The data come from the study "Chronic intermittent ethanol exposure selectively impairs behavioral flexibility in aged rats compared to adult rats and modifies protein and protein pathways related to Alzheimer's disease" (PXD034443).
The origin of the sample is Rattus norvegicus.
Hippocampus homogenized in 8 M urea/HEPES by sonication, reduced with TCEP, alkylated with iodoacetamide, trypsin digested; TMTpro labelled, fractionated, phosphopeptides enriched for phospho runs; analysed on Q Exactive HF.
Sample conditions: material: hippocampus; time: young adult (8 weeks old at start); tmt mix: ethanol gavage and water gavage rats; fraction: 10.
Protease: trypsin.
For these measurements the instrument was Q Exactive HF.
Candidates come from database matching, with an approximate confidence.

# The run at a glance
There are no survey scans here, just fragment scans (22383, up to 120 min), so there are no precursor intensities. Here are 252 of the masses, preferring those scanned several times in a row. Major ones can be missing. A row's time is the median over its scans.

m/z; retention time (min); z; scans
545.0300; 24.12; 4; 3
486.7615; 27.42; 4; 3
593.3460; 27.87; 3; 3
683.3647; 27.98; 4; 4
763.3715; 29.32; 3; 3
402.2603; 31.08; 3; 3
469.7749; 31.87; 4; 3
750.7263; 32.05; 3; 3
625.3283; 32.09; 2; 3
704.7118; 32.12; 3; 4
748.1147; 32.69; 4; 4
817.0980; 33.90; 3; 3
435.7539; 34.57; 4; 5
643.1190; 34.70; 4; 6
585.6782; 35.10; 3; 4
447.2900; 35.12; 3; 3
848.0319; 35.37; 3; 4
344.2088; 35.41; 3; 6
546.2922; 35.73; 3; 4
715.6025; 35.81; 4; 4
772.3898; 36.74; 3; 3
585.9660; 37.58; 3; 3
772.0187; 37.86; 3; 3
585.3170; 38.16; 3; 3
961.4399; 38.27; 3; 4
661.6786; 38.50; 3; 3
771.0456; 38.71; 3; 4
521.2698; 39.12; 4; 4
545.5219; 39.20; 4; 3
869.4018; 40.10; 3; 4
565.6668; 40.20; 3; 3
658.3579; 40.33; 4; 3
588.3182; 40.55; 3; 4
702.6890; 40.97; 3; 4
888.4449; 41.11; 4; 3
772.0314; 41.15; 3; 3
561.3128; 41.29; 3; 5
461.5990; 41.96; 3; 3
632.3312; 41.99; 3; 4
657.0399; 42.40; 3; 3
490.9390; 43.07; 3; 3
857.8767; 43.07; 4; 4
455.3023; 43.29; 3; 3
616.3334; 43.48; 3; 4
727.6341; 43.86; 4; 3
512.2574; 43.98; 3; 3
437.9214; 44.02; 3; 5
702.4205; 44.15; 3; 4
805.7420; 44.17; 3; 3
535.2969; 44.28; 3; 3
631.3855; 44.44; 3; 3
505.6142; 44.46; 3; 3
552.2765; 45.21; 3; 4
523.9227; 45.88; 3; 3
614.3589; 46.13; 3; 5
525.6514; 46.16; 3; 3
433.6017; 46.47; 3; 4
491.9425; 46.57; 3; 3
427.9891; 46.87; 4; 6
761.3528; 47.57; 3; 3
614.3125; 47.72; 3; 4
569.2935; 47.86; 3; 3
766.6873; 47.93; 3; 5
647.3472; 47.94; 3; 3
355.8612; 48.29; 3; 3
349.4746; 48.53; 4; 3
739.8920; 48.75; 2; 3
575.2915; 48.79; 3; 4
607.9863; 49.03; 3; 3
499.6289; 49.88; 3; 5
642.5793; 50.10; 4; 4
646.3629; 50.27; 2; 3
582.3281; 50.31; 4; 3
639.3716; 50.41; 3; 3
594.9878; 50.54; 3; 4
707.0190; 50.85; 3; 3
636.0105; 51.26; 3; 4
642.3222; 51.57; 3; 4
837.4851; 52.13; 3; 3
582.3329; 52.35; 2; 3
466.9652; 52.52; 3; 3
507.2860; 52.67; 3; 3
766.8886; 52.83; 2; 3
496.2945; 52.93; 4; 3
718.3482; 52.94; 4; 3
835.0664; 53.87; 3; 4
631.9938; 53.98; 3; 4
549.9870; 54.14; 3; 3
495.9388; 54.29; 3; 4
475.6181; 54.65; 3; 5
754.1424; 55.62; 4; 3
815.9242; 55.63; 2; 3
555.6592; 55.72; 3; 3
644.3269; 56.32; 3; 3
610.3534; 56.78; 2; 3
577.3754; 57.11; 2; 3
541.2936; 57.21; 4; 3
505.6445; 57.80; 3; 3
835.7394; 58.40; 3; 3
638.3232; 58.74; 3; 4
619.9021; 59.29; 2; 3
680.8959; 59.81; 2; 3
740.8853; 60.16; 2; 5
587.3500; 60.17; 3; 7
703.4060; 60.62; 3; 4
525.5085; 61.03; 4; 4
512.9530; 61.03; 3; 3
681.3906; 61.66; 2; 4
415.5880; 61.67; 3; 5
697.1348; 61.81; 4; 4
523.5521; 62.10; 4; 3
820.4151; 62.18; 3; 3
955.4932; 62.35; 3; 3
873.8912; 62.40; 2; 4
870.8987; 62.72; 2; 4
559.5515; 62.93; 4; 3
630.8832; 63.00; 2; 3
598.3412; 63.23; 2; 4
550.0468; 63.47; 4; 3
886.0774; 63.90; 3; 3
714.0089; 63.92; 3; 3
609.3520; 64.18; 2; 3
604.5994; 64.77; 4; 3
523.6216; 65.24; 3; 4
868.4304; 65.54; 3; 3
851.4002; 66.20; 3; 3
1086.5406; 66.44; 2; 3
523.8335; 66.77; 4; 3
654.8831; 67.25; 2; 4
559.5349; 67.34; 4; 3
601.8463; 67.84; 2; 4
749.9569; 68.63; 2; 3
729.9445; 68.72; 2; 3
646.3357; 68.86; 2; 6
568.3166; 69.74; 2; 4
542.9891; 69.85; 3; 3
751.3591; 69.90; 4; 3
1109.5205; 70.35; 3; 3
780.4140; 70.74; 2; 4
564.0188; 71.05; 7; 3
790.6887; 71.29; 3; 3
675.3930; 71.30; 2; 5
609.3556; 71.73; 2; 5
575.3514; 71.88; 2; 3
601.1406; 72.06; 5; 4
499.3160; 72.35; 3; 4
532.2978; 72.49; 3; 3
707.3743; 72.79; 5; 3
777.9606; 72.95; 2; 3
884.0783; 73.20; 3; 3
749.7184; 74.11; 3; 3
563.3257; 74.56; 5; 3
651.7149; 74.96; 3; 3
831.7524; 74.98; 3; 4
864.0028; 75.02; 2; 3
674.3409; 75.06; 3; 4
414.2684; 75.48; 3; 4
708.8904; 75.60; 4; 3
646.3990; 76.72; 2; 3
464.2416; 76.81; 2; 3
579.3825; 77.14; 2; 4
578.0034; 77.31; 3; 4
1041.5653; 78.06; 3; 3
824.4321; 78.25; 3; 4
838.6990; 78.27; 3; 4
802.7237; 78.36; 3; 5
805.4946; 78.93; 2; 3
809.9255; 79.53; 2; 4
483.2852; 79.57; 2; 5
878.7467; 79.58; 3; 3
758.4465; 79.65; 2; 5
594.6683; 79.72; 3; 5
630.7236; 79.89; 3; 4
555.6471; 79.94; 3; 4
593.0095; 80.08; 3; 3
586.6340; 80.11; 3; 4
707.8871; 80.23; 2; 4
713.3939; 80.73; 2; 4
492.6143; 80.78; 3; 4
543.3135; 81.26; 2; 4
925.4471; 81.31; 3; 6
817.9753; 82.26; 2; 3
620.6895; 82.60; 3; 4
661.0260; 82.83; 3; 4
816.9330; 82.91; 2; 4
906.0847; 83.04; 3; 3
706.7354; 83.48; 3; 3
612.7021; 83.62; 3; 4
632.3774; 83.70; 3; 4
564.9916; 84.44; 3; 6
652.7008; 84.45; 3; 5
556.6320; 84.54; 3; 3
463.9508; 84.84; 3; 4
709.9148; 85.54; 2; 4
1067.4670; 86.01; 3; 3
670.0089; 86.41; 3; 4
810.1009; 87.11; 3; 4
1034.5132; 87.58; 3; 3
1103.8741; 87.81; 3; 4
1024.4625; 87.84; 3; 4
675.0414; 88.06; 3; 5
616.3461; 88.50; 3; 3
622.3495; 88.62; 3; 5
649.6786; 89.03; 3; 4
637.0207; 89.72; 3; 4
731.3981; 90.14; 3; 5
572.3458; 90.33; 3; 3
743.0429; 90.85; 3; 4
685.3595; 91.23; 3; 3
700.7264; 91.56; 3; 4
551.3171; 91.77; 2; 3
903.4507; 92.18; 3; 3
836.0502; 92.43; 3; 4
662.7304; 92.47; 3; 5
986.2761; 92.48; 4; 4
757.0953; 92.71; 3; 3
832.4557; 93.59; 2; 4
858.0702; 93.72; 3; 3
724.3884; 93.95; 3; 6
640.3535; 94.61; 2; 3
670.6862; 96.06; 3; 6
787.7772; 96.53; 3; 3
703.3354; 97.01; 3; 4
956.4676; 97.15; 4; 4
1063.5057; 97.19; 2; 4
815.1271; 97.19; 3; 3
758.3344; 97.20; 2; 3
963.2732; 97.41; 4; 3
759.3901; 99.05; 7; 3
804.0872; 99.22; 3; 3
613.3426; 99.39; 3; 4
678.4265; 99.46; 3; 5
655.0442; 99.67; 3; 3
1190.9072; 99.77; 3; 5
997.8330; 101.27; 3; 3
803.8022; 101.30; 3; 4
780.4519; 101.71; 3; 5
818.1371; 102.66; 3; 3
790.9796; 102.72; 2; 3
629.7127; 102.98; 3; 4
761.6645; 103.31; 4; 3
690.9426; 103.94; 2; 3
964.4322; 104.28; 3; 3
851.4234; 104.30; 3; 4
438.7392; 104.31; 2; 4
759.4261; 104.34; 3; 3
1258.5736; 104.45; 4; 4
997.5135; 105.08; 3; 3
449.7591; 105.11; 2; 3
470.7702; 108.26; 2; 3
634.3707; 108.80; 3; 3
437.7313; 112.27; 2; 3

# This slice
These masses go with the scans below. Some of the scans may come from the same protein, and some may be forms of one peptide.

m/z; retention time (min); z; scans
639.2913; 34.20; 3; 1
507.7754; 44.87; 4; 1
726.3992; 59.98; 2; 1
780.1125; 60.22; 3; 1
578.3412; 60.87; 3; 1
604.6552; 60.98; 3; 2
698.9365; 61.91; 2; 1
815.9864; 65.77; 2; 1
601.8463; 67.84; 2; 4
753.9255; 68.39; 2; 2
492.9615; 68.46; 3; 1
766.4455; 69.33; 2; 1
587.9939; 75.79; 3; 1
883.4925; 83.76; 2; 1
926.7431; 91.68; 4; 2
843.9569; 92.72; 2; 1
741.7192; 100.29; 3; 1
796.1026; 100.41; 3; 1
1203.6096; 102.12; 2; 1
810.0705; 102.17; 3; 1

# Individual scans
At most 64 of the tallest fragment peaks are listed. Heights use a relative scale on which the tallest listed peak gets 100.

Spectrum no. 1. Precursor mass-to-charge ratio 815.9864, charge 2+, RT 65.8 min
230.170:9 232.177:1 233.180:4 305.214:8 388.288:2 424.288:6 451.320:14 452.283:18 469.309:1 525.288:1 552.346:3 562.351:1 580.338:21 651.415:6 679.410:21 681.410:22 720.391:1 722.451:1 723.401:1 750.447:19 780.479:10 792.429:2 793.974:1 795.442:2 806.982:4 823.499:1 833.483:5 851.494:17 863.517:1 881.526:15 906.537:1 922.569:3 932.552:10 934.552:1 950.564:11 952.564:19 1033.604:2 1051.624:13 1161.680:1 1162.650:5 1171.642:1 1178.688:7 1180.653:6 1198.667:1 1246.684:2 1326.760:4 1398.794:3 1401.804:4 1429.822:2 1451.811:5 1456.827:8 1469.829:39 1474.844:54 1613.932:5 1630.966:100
Annotation:
y1: 451.320
y3: 681.410
y4: 780.479
y5: 881.526
y6: 952.564
b1: 452.283
b2: 580.338
b3: 679.410
b4: 750.447
b5: 851.494
b6: 950.564
b8: 1180.653
y2-H2O: 562.351
y5-H2O: 863.517
y6-H2O: 934.552
y8-H2O: 1161.680
b5-H2O: 833.483
b6-H2O: 932.552
b7-H2O: 1033.604
b8-H2O: 1162.650
a1: 424.288
a2: 552.346
a3: 651.415
a4: 722.451
a5: 823.499
a6: 922.569
prec-H2O²⁺: 806.982
prec: 1630.966
whole tag: 305.214
Candidate: (tmtpro)-FQVATVTEK(tmtpro) - 99%
From: Proteasome subunit beta type-4 (Psmb4, P34067)

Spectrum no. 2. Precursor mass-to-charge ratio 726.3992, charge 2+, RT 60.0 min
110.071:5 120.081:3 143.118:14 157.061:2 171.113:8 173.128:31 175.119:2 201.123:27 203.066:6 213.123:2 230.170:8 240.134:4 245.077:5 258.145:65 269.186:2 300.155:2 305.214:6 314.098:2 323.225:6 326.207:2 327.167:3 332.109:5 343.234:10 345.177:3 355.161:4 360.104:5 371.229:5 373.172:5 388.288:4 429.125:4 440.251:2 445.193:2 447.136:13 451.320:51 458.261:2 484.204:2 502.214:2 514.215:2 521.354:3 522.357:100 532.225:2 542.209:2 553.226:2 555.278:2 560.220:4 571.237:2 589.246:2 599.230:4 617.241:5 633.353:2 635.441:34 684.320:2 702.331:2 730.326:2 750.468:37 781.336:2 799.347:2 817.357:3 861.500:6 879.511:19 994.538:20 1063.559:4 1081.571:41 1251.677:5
Annotation:
y1: 451.320
y2: 522.357
y3: 635.441
y4: 750.468
y5: 879.511
y6: 994.538
y7: 1081.571
y9: 1251.677
b2: 201.123
b3: 258.145
b4: 371.229
b5: 458.261
b7: 702.331
b8: 817.357
y5-H2O: 861.500
y7-H2O: 1063.559
b3-H2O: 240.134
b6-H2O: 555.278
b7-H2O: 684.320
b8-H2O: 799.347
a2: 173.128
a4: 343.234
int(LG-CO): 143.118
int(LG): 171.113
int(SD): 203.066
int(DE): 245.077
int(DIA): 300.155
int(SDE-H2O): 314.098
int(SDE): 332.109
int(DED): 360.104
int(GLSD): 373.172
int(LSDE): 445.193
int(SDED): 447.136
whole tag: 305.214
Candidate: SLGLSDEDIAK(tmtpro) - 99%
From: Leucine--tRNA ligase, cytoplasmic (Lars1, Q5PPJ6)

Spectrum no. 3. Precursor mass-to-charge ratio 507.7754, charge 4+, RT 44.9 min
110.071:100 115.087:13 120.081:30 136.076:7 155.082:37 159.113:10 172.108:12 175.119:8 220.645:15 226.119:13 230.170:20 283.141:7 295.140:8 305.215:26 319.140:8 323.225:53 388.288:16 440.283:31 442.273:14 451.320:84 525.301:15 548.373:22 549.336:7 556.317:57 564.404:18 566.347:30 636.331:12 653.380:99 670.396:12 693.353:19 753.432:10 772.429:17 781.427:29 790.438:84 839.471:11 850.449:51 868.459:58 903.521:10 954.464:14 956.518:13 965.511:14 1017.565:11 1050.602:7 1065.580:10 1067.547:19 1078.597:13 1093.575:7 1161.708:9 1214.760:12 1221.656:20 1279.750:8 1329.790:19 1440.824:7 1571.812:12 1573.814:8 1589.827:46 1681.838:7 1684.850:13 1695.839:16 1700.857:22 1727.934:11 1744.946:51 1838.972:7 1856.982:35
Annotation:
y1: 451.320
y2: 566.347
y3: 653.380
y4: 790.438
y5: 903.521
y6: 1017.565
y8: 1221.656
y4-H2O: 772.429
int(PQG): 283.141
int(GFN): 319.140
immonium H: 110.071
immonium F: 120.081
immonium Y: 136.076
whole tag: 305.215
Candidate: (tmtpro)-GPQGYGFNLHSDK(tmtpro) - 98%
From: Na(+)/H(+) exchange regulatory cofactor NHE-RF2 (Nherf2, Q920G2)

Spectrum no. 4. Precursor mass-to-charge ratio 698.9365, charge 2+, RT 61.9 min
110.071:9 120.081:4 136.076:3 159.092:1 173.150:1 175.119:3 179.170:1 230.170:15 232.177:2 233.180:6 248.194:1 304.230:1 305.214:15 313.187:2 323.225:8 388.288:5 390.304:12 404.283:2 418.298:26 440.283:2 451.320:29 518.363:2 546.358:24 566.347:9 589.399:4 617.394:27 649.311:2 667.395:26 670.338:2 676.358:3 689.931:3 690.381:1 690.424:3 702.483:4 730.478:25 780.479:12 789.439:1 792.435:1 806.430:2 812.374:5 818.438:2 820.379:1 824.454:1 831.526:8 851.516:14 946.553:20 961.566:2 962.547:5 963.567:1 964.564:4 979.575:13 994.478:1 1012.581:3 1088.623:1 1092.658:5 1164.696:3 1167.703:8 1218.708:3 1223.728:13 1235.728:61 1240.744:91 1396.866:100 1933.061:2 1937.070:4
Annotation:
y1: 451.320
y2: 566.347
y3: 667.395
y4: 780.479
y5: 851.516
y6: 979.575
b1: 418.298
b2: 546.358
b3: 617.394
b4: 730.478
b5: 831.526
b6: 946.553
y6-H2O: 961.566
y6-NH3: 962.547
a1: 390.304
a2: 518.363
a3: 589.399
a4: 702.483
prec-H2O²⁺: 689.931
prec-NH3²⁺: 690.424
prec: 1396.866
int(QAI): 313.187
whole tag: 305.214
Candidate: (tmtpro)-LQAITDK(tmtpro) - 99%
From: Palmdelphin (Palmd, Q4KM62)

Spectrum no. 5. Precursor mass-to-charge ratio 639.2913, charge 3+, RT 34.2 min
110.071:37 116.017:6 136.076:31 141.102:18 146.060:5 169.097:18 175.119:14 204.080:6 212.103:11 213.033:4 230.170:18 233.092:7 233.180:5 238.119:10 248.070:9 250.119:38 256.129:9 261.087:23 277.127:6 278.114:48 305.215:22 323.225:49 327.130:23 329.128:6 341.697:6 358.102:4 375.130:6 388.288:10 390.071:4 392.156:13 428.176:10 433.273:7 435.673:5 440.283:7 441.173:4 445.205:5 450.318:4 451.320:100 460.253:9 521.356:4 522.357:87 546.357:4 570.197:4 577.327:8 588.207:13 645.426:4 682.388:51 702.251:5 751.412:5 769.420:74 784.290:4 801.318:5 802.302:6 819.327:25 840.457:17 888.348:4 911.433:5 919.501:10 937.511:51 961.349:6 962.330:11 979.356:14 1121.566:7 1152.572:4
Annotation:
y1: 451.320
y2: 522.357
y3: 682.388
y3²⁺: 341.697
y4: 769.420
y5: 840.457
y6: 937.511
b2: 278.114
b3: 392.156
b7: 819.327
b8: 979.356
y4-H2O: 751.412
y6-H2O: 919.501
y6-H2O²⁺: 460.253
b2-NH3: 261.087
b3-NH3: 375.130
b7-H2O: 801.318
b7-NH3: 802.302
b8-H2O: 961.349
b8-NH3: 962.330
a2: 250.119
int(PA-CO): 141.102
int(PA): 169.097
int(NP): 212.103
int(PAS-H2O): 238.119
int(SC(cam)): 248.070
int(PAS): 256.129
int(PND): 327.130
int(C(cam)PA): 329.128
int(PNDT): 428.176
int(NPND): 441.173
int(PNDTC(cam)): 588.207
immonium Y: 136.076
whole tag: 305.215
Candidate: NYNPNDTC(cam)PASC(cam)AK(tmtpro) - 99%
From: Tetraspanin-13 (Tspan13, Q5FVL6)

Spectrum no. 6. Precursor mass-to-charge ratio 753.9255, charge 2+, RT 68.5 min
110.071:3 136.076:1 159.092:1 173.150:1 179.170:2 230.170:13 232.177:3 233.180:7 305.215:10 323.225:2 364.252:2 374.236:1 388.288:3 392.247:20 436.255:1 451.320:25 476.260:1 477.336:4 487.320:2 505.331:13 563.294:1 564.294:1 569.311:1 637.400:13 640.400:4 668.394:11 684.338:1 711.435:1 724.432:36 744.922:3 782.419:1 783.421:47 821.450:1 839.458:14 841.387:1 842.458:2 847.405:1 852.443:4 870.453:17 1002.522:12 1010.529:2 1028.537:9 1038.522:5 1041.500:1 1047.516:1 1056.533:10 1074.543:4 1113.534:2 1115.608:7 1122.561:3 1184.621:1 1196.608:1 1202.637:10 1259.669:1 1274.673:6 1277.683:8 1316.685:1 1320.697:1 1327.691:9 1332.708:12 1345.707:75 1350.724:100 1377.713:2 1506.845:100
Annotation:
y1: 451.320
y2: 637.400
y3: 724.432
y4: 839.458
y5: 1002.522
y6: 1115.608
b1: 392.247
b2: 505.331
b3: 668.394
b4: 783.421
b5: 870.453
b6: 1056.533
y4-H2O: 821.450
b2-H2O: 487.320
b5-H2O: 852.443
b6-H2O: 1038.522
a1: 364.252
a2: 477.336
a3: 640.400
a5: 842.458
a6: 1028.537
prec-H2O²⁺: 744.922
prec: 1506.845
immonium Y: 136.076
immonium W: 159.092
whole tag: 305.215
Candidate: (tmtpro)-SLYDSWK(tmtpro) - 99%
From: Glutamate carboxypeptidase 2 (Folh1, P70627)

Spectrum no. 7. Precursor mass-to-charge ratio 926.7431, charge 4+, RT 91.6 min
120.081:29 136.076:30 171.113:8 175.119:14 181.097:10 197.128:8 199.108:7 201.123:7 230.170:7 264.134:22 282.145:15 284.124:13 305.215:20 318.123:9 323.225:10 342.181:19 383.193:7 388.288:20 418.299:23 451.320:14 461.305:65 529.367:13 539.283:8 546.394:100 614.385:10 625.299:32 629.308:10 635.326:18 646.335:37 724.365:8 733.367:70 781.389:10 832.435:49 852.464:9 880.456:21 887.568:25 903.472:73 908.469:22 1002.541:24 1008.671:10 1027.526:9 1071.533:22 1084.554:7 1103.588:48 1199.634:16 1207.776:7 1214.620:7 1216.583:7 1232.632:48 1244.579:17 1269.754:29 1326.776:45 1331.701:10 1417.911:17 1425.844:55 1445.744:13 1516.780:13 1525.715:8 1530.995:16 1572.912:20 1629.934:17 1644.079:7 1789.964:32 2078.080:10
Annotation:
y1: 175.119
y5: 646.335
y6: 733.367
y7: 832.435
y8: 903.472
y9: 1002.541
y10: 1103.588
y11: 1232.632
y12: 1331.701
y13: 1445.744
y14: 1516.780
b2: 546.394
b5: 887.568
b9: 1269.754
b10: 1326.776
b11: 1425.844
b12: 1572.912
b13: 1629.934
b14: 1789.964
y2-NH3: 318.123
y5-NH3: 629.308
y11-H2O: 1214.620
b2-NH3: 529.367
int(VA): 171.113
int(PT-H2O): 181.097
int(PT): 199.108
int(TV): 201.123
int(PAD): 284.124
int(PPF): 342.181
int(PADV): 383.193
int(PADVGV): 539.283
int(PPFPAD): 625.299
immonium F: 120.081
whole tag: 305.215
Candidate: LK(tmtpro)PPFPADVGVFGC(cam)PTTVANVETVAVSPTIC(cam)R - 99%
From: NADH dehydrogenase [ubiquinone] flavoprotein 1, mitochondrial (Ndufv1, A0A8I6ALF5)

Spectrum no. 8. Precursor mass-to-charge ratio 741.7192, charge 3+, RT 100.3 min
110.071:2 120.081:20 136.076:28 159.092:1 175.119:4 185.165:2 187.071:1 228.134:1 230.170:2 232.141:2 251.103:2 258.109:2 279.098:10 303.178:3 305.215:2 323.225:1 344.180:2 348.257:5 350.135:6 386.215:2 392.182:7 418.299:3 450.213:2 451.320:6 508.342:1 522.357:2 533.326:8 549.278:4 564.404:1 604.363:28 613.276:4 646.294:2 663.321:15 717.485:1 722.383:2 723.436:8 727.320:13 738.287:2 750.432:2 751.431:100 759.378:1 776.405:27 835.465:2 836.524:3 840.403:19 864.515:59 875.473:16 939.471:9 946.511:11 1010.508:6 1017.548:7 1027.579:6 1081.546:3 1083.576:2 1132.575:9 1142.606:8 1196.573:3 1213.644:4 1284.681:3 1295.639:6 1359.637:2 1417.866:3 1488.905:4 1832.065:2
Annotation:
y1: 175.119
y2: 232.141
y3: 303.178
y4: 450.213
y5: 613.276
y6: 727.320
y7: 840.403
y8: 939.471
y9: 1010.508
y10: 1081.546
y11: 1196.573
y12: 1359.637
b1: 418.299
b2: 533.326
b3: 604.363
b4: 751.431
b5: 864.515
b6: 1027.579
b7: 1142.606
b8: 1213.644
b9: 1284.681
y4-CH4SO: 386.215
y5-CH4SO: 549.278
y6-CH4SO: 663.321
y7-CH4SO: 776.405
y8-CH4SO: 875.473
y9-CH4SO: 946.511
y10-CH4SO: 1017.548
y11-CH4SO: 1132.575
y12-CH4SO: 1295.639
a4: 723.436
a5: 836.524
int(DA): 187.071
int(LN): 228.134
int(YD-CO): 251.103
int(DAA): 258.109
int(YD): 279.098
int(YDA): 350.135
int(IYD): 392.182
immonium F: 120.081
immonium Y: 136.076
whole tag: 305.215
Candidate: (tmtpro)-LDAFIYDAAVLNYM(ox)AGR - 99%
From: Glutamate receptor ionotropic, NMDA 2B (Grin2b, Q00960)

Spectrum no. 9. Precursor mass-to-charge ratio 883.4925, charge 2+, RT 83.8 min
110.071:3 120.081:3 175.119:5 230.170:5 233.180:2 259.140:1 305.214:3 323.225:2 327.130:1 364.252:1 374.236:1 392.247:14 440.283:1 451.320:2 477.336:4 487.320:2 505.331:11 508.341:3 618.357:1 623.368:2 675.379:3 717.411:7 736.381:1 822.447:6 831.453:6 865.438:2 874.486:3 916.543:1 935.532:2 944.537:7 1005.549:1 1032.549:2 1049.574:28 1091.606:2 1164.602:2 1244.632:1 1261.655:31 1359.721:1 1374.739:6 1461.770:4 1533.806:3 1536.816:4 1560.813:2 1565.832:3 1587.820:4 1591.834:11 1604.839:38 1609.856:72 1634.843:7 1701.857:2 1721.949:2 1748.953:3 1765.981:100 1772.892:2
Annotation:
y1: 175.119
y6: 618.357
y7: 675.379
y8: 822.447
y9: 935.532
y10: 1049.574
y11: 1164.602
y12: 1261.655
y13: 1374.739
b1: 392.247
b2: 505.331
b4: 717.411
b5: 831.453
b6: 944.537
b7: 1091.606
y2-NH3: 259.140
y10-NH3: 1032.549
y12-NH3: 1244.632
b2-H2O: 487.320
b11-H2O: 1359.721
a1: 364.252
a2: 477.336
a6: 916.543
prec-H2O²⁺: 874.486
prec: 1765.981
int(PDN): 327.130
immonium F: 120.081
whole tag: 305.214
Candidate: (tmtpro)-SLPDNIFGGTALTR - 99%
From: SLIT and NTRK-like family, member 2 (Slitrk2, D3ZK41)

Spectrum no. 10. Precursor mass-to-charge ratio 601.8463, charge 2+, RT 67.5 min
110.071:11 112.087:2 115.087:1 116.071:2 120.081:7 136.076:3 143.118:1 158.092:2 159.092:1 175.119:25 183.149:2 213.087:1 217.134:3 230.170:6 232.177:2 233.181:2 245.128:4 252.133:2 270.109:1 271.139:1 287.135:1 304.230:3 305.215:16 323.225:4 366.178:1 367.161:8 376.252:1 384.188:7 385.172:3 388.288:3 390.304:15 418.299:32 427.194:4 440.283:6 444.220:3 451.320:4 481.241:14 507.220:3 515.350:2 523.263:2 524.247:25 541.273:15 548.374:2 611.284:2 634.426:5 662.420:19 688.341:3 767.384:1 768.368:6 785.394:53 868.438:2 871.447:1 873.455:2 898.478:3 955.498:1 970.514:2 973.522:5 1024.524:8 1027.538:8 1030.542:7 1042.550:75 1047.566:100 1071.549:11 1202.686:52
Annotation:
y1: 175.119
y4: 444.220
y5: 541.273
y5²⁺: 271.139
y6: 688.341
y7: 785.394
b1: 418.299
b2: 515.350
b3: 662.420
y1-NH3: 158.092
y4-NH3: 427.194
y5-H2O: 523.263
y5-NH3: 524.247
y7-H2O: 767.384
y7-NH3: 768.368
a1: 390.304
a3: 634.426
prec: 1202.686
int(PPG): 252.133
int(PGD): 270.109
int(PPGD): 367.161
int(PFPPGD): 611.284
immonium R-NH3: 112.087
immonium F: 120.081
whole tag: 305.215
Candidate: (tmtpro)-LPFPPGDR - 98%
From: Actin binding LIM protein family, member 2 (Ablim2, A0ABK0LSX6)

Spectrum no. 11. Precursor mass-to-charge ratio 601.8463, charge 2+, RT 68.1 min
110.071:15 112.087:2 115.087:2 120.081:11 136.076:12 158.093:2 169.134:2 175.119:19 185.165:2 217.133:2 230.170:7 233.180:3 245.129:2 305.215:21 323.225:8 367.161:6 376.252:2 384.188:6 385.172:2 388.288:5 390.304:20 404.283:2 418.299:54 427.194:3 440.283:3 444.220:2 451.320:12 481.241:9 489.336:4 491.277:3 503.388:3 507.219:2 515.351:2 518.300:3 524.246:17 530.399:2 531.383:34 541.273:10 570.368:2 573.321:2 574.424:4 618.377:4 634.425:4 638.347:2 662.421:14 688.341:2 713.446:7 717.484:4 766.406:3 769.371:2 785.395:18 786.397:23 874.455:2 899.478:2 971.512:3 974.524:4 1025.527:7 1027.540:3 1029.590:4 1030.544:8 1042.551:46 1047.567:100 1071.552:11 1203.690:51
Same precursor as scan 10. Recurring here: that scan's b1, b2, b3, y1, y4, y5, y6 and y7.
Annotation:
y1: 175.119
y4: 444.220
y5: 541.273
y6: 688.341
y7: 785.395
b1: 418.299
b2: 515.351
b3: 662.421
y1-NH3: 158.093
y4-NH3: 427.194
y5-NH3: 524.246
a1: 390.304
a3: 634.425
int(PPGD): 367.161
immonium R-NH3: 112.087
immonium F: 120.081
whole tag: 305.215
Candidate: (tmtpro)-LPFPPGDR - 99%
From: Actin binding LIM protein family, member 2 (Ablim2, A0ABK0LSX6)

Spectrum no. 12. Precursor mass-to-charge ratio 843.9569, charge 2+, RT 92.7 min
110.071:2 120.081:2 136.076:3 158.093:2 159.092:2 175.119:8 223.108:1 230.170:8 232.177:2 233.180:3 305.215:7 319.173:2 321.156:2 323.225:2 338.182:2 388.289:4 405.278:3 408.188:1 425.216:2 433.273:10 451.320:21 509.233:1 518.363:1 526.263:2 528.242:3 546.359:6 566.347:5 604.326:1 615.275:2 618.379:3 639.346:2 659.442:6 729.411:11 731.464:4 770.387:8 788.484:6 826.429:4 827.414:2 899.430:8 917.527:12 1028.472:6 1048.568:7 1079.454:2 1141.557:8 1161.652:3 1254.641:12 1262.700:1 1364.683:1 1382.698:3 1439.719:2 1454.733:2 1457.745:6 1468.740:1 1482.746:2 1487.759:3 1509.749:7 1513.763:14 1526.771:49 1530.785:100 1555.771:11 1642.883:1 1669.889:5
Annotation:
y1: 175.119
y2: 338.182
y3: 425.216
y4: 526.263
y5: 639.346
y6: 770.387
y7: 899.430
y8: 1028.472
y9: 1141.557
y10: 1254.641
b1: 433.273
b2: 546.359
b3: 659.442
b4: 788.484
b5: 917.527
b6: 1048.568
b7: 1161.652
b8: 1262.700
y1-NH3: 158.093
y2-NH3: 321.156
y3-NH3: 408.188
y4-NH3: 509.233
a1: 405.278
a2: 518.363
immonium Y: 136.076
whole tag: 305.215
Candidate: (tmtpro)-QLLEEMLTSYR - 99%
From: protein-serine/threonine phosphatase (Ppm1b, A0A0G2K7Q5)

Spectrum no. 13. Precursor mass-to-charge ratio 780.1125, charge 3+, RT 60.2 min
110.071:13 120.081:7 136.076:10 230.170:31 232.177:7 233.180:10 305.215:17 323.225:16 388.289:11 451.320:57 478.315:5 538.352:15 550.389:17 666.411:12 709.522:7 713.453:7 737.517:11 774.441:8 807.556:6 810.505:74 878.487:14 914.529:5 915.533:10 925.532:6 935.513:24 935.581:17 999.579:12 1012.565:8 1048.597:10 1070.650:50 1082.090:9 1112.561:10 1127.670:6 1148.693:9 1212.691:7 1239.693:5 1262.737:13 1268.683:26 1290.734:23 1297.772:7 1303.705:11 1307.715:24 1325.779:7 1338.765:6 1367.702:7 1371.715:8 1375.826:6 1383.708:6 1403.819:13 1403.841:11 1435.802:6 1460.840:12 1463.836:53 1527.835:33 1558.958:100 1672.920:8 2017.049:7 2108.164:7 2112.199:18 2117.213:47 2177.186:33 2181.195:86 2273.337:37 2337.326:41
Annotation:
y1: 451.320
y2: 538.352
y3: 666.411
y5: 878.487
y6: 935.513
y7: 1048.597
y9: 1268.683
y10: 1383.708
b1: 737.517
b3²⁺: 478.315
b4: 1070.650
b5: 1127.670
b6: 1290.734
b7: 1403.819
b8: 1460.840
b10: 1672.920
a1: 709.522
a6: 1262.737
a7: 1375.826
prec-NH3³⁺: 774.441
immonium F: 120.081
immonium Y: 136.076
whole tag: 305.215
Candidate: (tmtpro)-K(tmtpro)AFN(deam)GYLGPDQSK(tmtpro) - 99%
From: S-formylglutathione hydrolase (Esd, B0BNE5)

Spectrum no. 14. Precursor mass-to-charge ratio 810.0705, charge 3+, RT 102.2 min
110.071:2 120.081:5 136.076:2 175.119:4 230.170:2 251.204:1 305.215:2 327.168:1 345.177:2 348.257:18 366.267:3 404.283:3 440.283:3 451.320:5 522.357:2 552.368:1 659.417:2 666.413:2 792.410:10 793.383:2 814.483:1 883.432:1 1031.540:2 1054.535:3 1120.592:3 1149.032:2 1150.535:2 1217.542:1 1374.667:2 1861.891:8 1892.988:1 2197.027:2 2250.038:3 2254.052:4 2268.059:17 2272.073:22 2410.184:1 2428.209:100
Annotation:
y1: 175.119
y10: 1054.535
y18: 1861.891
b5: 883.432
b10: 1374.667
y8-NH3: 793.383
prec: 2428.209
immonium F: 120.081
immonium Y: 136.076
whole tag: 305.215
Candidate: (tmtpro)-FDC(cam)GVVIAADMLGSYGSLAR with a sodium ion in place of a proton (+21.982 Da); the site is not settled - 40%
From: Proteasome subunit beta type-4 (Psmb4, P34067), if the peptide is right

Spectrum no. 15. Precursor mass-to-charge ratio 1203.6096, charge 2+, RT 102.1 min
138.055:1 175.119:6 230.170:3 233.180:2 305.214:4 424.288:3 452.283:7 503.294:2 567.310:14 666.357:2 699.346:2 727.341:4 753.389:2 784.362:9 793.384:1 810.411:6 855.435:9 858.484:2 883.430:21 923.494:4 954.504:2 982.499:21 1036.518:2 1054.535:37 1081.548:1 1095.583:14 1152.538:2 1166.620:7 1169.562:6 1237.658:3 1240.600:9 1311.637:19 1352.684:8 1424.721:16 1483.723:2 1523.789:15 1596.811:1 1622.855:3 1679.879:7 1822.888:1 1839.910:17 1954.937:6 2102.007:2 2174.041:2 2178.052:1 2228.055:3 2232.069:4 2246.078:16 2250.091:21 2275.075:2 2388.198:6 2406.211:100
Annotation:
y1: 175.119
y5: 503.294
y6: 666.357
y7: 753.389
y8: 810.411
y9: 923.494
y10: 1054.535
y11: 1169.562
y12: 1240.600
y13: 1311.637
y14: 1424.721
y15: 1523.789
y16: 1622.855
y17: 1679.879
y18: 1839.910
y19: 1954.937
b1: 452.283
b2: 567.310
b3: 727.341
b4: 784.362
b5: 883.430
b6: 982.499
b7: 1095.583
b8: 1166.620
b9: 1237.658
b10: 1352.684
b11: 1483.723
b12: 1596.811
y8-NH3: 793.384
y10-H2O: 1036.518
y11-NH3: 1152.538
y18-NH3: 1822.888
a1: 424.288
a3: 699.346
a5: 855.435
a6: 954.504
prec: 2406.211
whole tag: 305.214
Candidate: (tmtpro)-FDC(cam)GVVIAADMLGSYGSLAR - 99%
From: Proteasome subunit beta type-4 (Psmb4, P34067)

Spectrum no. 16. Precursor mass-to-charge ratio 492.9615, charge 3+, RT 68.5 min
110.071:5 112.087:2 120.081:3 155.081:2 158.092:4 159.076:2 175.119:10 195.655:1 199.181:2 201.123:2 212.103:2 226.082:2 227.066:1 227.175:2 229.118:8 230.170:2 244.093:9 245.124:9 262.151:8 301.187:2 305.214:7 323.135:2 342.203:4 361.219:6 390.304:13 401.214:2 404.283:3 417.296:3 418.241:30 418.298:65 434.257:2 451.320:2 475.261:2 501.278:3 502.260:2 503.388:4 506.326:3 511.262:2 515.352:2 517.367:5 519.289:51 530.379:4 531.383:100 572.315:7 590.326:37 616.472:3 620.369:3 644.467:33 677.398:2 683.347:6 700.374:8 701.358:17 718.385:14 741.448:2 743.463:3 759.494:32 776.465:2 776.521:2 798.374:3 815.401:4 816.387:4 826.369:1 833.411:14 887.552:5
Annotation:
y1: 175.119
y2: 262.151
y3: 361.219
y4: 418.241
y5: 519.289
y6: 590.326
y7: 718.385
y8: 833.411
b1: 418.298
b2: 531.383
b3: 644.467
b4: 759.494
b5: 887.552
y1-NH3: 158.092
y2-NH3: 245.124
y4-NH3: 401.214
y5-H2O: 501.278
y5-NH3: 502.260
y6-H2O: 572.315
y7-H2O: 700.374
y7-NH3: 701.358
y8-H2O: 815.401
y8-NH3: 816.387
a1: 390.304
a2: 503.388
a3: 616.472
int(TG): 159.076
int(LL-CO): 199.181
int(LD-CO): 201.123
int(LL): 227.175
int(LD): 229.118
int(DQ): 244.093
int(LLD): 342.203
immonium R-NH3: 112.087
whole tag: 305.214
Candidate: (tmtpro)-ILLDQATGVSR - 99%
From: ELAV-like protein (Elavl3, A0A8I6ATM0)

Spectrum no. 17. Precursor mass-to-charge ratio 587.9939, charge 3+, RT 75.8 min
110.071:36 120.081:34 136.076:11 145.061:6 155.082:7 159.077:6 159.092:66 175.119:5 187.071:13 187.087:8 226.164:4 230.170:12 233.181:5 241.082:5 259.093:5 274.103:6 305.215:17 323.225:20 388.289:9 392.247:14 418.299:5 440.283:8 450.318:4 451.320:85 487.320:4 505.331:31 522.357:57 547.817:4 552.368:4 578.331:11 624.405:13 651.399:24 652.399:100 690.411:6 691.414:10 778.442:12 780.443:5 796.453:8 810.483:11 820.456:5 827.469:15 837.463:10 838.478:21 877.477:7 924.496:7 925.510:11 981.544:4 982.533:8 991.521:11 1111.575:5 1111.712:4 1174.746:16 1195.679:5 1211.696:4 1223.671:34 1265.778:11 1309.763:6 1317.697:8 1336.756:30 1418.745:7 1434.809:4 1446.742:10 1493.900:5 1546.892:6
Annotation:
y1: 451.320
y1²⁺: 226.164
y2: 522.357
y3: 651.399
y4: 780.443
y5: 837.463
y6: 924.496
b1: 392.247
b2: 505.331
b3: 652.399
b4: 838.478
b5: 925.510
b6: 982.533
b7: 1111.575
b2-H2O: 487.320
a3: 624.405
a4: 810.483
int(SG): 145.061
int(GE-CO): 159.077
int(GE): 187.071
int(EE-H2O): 241.082
int(EE): 259.093
int(SGE): 274.103
immonium F: 120.081
immonium W: 159.092
whole tag: 305.215
Candidate: (tmtpro)-SLFWSGEEAK(tmtpro) - 99%
From: G-protein coupled receptor-associated sorting protein 1 (Gprasp1, Q920R4)

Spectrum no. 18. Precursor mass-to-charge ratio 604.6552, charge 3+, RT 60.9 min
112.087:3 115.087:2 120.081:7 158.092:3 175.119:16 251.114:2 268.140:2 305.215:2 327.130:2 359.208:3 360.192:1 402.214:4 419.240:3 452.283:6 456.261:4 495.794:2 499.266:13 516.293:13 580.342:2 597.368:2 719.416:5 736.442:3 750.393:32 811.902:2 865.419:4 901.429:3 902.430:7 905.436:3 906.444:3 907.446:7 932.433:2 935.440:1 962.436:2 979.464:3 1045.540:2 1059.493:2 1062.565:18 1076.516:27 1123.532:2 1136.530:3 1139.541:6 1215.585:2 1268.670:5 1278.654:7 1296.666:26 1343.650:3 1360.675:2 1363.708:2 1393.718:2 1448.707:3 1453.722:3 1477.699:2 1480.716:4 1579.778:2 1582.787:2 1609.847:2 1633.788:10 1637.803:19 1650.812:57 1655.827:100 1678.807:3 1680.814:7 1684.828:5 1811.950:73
Annotation:
y1: 175.119
y3: 419.240
y4: 516.293
y6: 750.393
y7: 865.419
y8: 979.464
y9: 1076.516
y11: 1360.675
b1: 452.283
b2: 580.342
b3: 736.442
b6: 1062.565
b8: 1296.666
b9: 1393.718
y1-NH3: 158.092
y3-NH3: 402.214
y4-NH3: 499.266
y8-NH3: 962.436
y9-NH3: 1059.493
y10-NH3: 1215.585
y11-NH3: 1343.650
b3-NH3: 719.416
b6-NH3: 1045.540
b8-H2O: 1278.654
a8: 1268.670
prec: 1811.950
int(PND): 327.130
immonium R-NH3: 112.087
immonium F: 120.081
whole tag: 305.215
Candidate: (tmtpro)-FQRPNDFSPPFR - 99%
From: Glutamate receptor ionotropic, NMDA 2B (Grin2b, Q00960)

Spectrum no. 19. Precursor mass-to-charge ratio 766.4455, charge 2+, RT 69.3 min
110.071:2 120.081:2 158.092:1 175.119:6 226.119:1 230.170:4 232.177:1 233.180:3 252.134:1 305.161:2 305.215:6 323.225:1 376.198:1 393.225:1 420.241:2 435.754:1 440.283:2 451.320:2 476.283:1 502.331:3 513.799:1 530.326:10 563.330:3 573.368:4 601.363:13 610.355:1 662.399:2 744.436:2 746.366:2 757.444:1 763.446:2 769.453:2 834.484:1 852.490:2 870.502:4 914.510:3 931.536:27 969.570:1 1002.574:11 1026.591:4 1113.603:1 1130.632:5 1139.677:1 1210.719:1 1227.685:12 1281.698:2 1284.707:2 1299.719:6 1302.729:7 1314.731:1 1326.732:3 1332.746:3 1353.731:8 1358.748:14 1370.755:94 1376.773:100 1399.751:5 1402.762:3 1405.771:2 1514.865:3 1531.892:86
Annotation:
y1: 175.119
y3: 393.225
y5: 563.330
y6: 662.399
y7: 763.446
y8: 834.484
y9: 931.536
y10: 1002.574
y11: 1130.632
b2: 530.326
b3: 601.363
b5: 769.453
b6: 870.502
b7: 969.570
b8: 1026.591
b9: 1139.677
b10: 1210.719
y1-NH3: 158.092
y2-NH3: 305.161
y3-NH3: 376.198
y9-NH3: 914.510
y11-NH3: 1113.603
b6-H2O: 852.490
a2: 502.331
a3: 573.368
prec-H2O²⁺: 757.444
prec: 1531.892
immonium F: 120.081
whole tag: 305.215
Candidate: (tmtpro)-PQAPATVGLAFR - 90%
From: Elongin-B (Elob, P62870)

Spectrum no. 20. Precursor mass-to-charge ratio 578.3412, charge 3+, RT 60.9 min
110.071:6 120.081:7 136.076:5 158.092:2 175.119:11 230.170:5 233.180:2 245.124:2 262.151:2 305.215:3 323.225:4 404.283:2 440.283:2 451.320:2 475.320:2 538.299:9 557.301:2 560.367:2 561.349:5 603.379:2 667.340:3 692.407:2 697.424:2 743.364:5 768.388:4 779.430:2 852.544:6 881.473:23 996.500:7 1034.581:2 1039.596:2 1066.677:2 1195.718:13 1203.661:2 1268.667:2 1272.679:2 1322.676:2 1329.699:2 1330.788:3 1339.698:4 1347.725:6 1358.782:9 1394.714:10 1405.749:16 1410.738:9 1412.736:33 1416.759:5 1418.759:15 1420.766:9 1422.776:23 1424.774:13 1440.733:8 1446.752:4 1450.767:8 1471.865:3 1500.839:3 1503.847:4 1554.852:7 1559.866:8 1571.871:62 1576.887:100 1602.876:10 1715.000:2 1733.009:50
Annotation:
y1: 175.119
y2: 262.151
y4: 538.299
y5: 667.340
y6: 768.388
y7: 881.473
y8: 996.500
b2: 852.544
b4: 1066.677
b5: 1195.718
b6: 1358.782
b7: 1471.865
y1-NH3: 158.092
y2-NH3: 245.124
a6: 1330.788
prec: 1733.009
immonium Y: 136.076
whole tag: 305.215
Candidate: (tmtpro)-K(tmtpro)DLTEYLSR - 99%
From: Heterogeneous nuclear ribonucleoprotein D-like (Hnrnpdl, Q3SWU3)

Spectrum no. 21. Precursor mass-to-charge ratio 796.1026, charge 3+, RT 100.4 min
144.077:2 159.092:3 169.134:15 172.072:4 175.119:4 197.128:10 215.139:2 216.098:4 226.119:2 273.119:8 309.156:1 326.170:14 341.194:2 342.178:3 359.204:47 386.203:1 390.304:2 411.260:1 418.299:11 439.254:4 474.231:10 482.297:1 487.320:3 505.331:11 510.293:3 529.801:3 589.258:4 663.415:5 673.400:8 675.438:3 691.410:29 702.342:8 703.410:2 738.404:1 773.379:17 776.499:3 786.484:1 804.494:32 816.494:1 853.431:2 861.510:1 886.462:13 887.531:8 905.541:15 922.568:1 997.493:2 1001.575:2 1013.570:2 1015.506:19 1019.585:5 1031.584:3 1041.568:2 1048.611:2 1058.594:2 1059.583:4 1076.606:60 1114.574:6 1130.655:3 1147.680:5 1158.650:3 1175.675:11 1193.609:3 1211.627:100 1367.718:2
Annotation:
y1: 175.119
y3: 359.204
y4: 474.231
y5: 589.258
y6: 702.342
y7: 773.379
y8: 886.462
y9: 1015.506
y10: 1114.574
y11: 1211.627
y13: 1367.718
b1: 418.299
b2: 505.331
b3: 691.410
b4: 804.494
b5: 905.541
b6: 1019.585
b7: 1076.606
b8: 1175.675
y3-H2O: 341.194
y3-NH3: 342.178
y9-H2O: 997.493
y11-H2O: 1193.609
b2-H2O: 487.320
b3-H2O: 673.400
b4-H2O: 786.484
b5-H2O: 887.531
b6-H2O: 1001.575
b7-H2O: 1058.594
b7-NH3: 1059.583
b8-NH3: 1158.650
a1: 390.304
a3: 663.415
a4: 776.499
a7: 1048.611
a8: 1147.680
int(NG-CO): 144.077
int(VP-CO): 169.134
int(NG): 172.072
int(VP): 197.128
int(LT): 215.139
int(TN): 216.098
int(TNG): 273.119
int(PVE): 326.170
int(LTNG): 386.203
int(PVEI): 439.254
int(PVEIA): 510.293
immonium W: 159.092
Candidate: (tmtpro)-ISWLTNGVPVEIALDDPSR - 99%
From: Neuronal cell adhesion molecule (Nrcam, A0ABK0LAY2)

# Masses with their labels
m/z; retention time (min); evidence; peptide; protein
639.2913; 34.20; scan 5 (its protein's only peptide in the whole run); NYNPNDTC(cam)PASC(cam)AK(tmtpro); Tspan13 (rests on one peptide)
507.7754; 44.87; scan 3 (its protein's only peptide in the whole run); (tmtpro)-GPQGYGFNLHSDK(tmtpro); Nherf2 (rests on one peptide)
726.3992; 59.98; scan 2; SLGLSDEDIAK(tmtpro); Lars1
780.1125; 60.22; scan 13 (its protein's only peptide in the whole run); (tmtpro)-K(tmtpro)AFN(deam)GYLGPDQSK(tmtpro); Esd (rests on one peptide)
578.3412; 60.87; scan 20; (tmtpro)-K(tmtpro)DLTEYLSR; Hnrnpdl
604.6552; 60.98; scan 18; (tmtpro)-FQRPNDFSPPFR; Grin2b
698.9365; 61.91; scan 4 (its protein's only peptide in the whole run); (tmtpro)-LQAITDK(tmtpro); Palmd (rests on one peptide)
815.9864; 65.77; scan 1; (tmtpro)-FQVATVTEK(tmtpro); Psmb4
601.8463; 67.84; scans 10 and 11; (tmtpro)-LPFPPGDR; Ablim2
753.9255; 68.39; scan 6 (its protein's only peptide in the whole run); (tmtpro)-SLYDSWK(tmtpro); Folh1 (rests on one peptide)
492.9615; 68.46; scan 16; (tmtpro)-ILLDQATGVSR; Elavl3
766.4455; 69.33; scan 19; (tmtpro)-PQAPATVGLAFR; Elob
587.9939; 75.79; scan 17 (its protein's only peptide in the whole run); (tmtpro)-SLFWSGEEAK(tmtpro); Gprasp1 (rests on one peptide)
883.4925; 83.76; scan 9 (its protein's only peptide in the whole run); (tmtpro)-SLPDNIFGGTALTR; Slitrk2 (rests on one peptide)
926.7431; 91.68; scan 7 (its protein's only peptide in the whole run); LK(tmtpro)PPFPADVGVFGC(cam)PTTVANVETVAVSPTIC(cam)R; Ndufv1 (rests on one peptide)
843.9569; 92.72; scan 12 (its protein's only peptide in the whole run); (tmtpro)-QLLEEMLTSYR; Ppm1b (rests on one peptide)
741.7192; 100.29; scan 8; (tmtpro)-LDAFIYDAAVLNYM(ox)AGR; Grin2b
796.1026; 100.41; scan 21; (tmtpro)-ISWLTNGVPVEIALDDPSR; Nrcam
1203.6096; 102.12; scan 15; (tmtpro)-FDC(cam)GVVIAADMLGSYGSLAR; Psmb4
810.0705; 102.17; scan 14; (tmtpro)-FDC(cam)GVVIAADMLGSYGSLAR, carrying a sodium ion in place of a proton (+21.982 Da) at an undetermined site (only a guess); Psmb4, if the peptide is right

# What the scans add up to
- Scans 1 and 15: 2 peptides of Proteasome subunit beta type-4 (Psmb4, P34067). These scans cover residues 60-79 and 231-239 of its 263 residues. Scan 14 may belong here too.
- Scans 8 and 18: 2 peptides of Glutamate receptor ionotropic, NMDA 2B (Grin2b, Q00960). These scans cover residues 671-682 and 726-742 of its 1482 residues.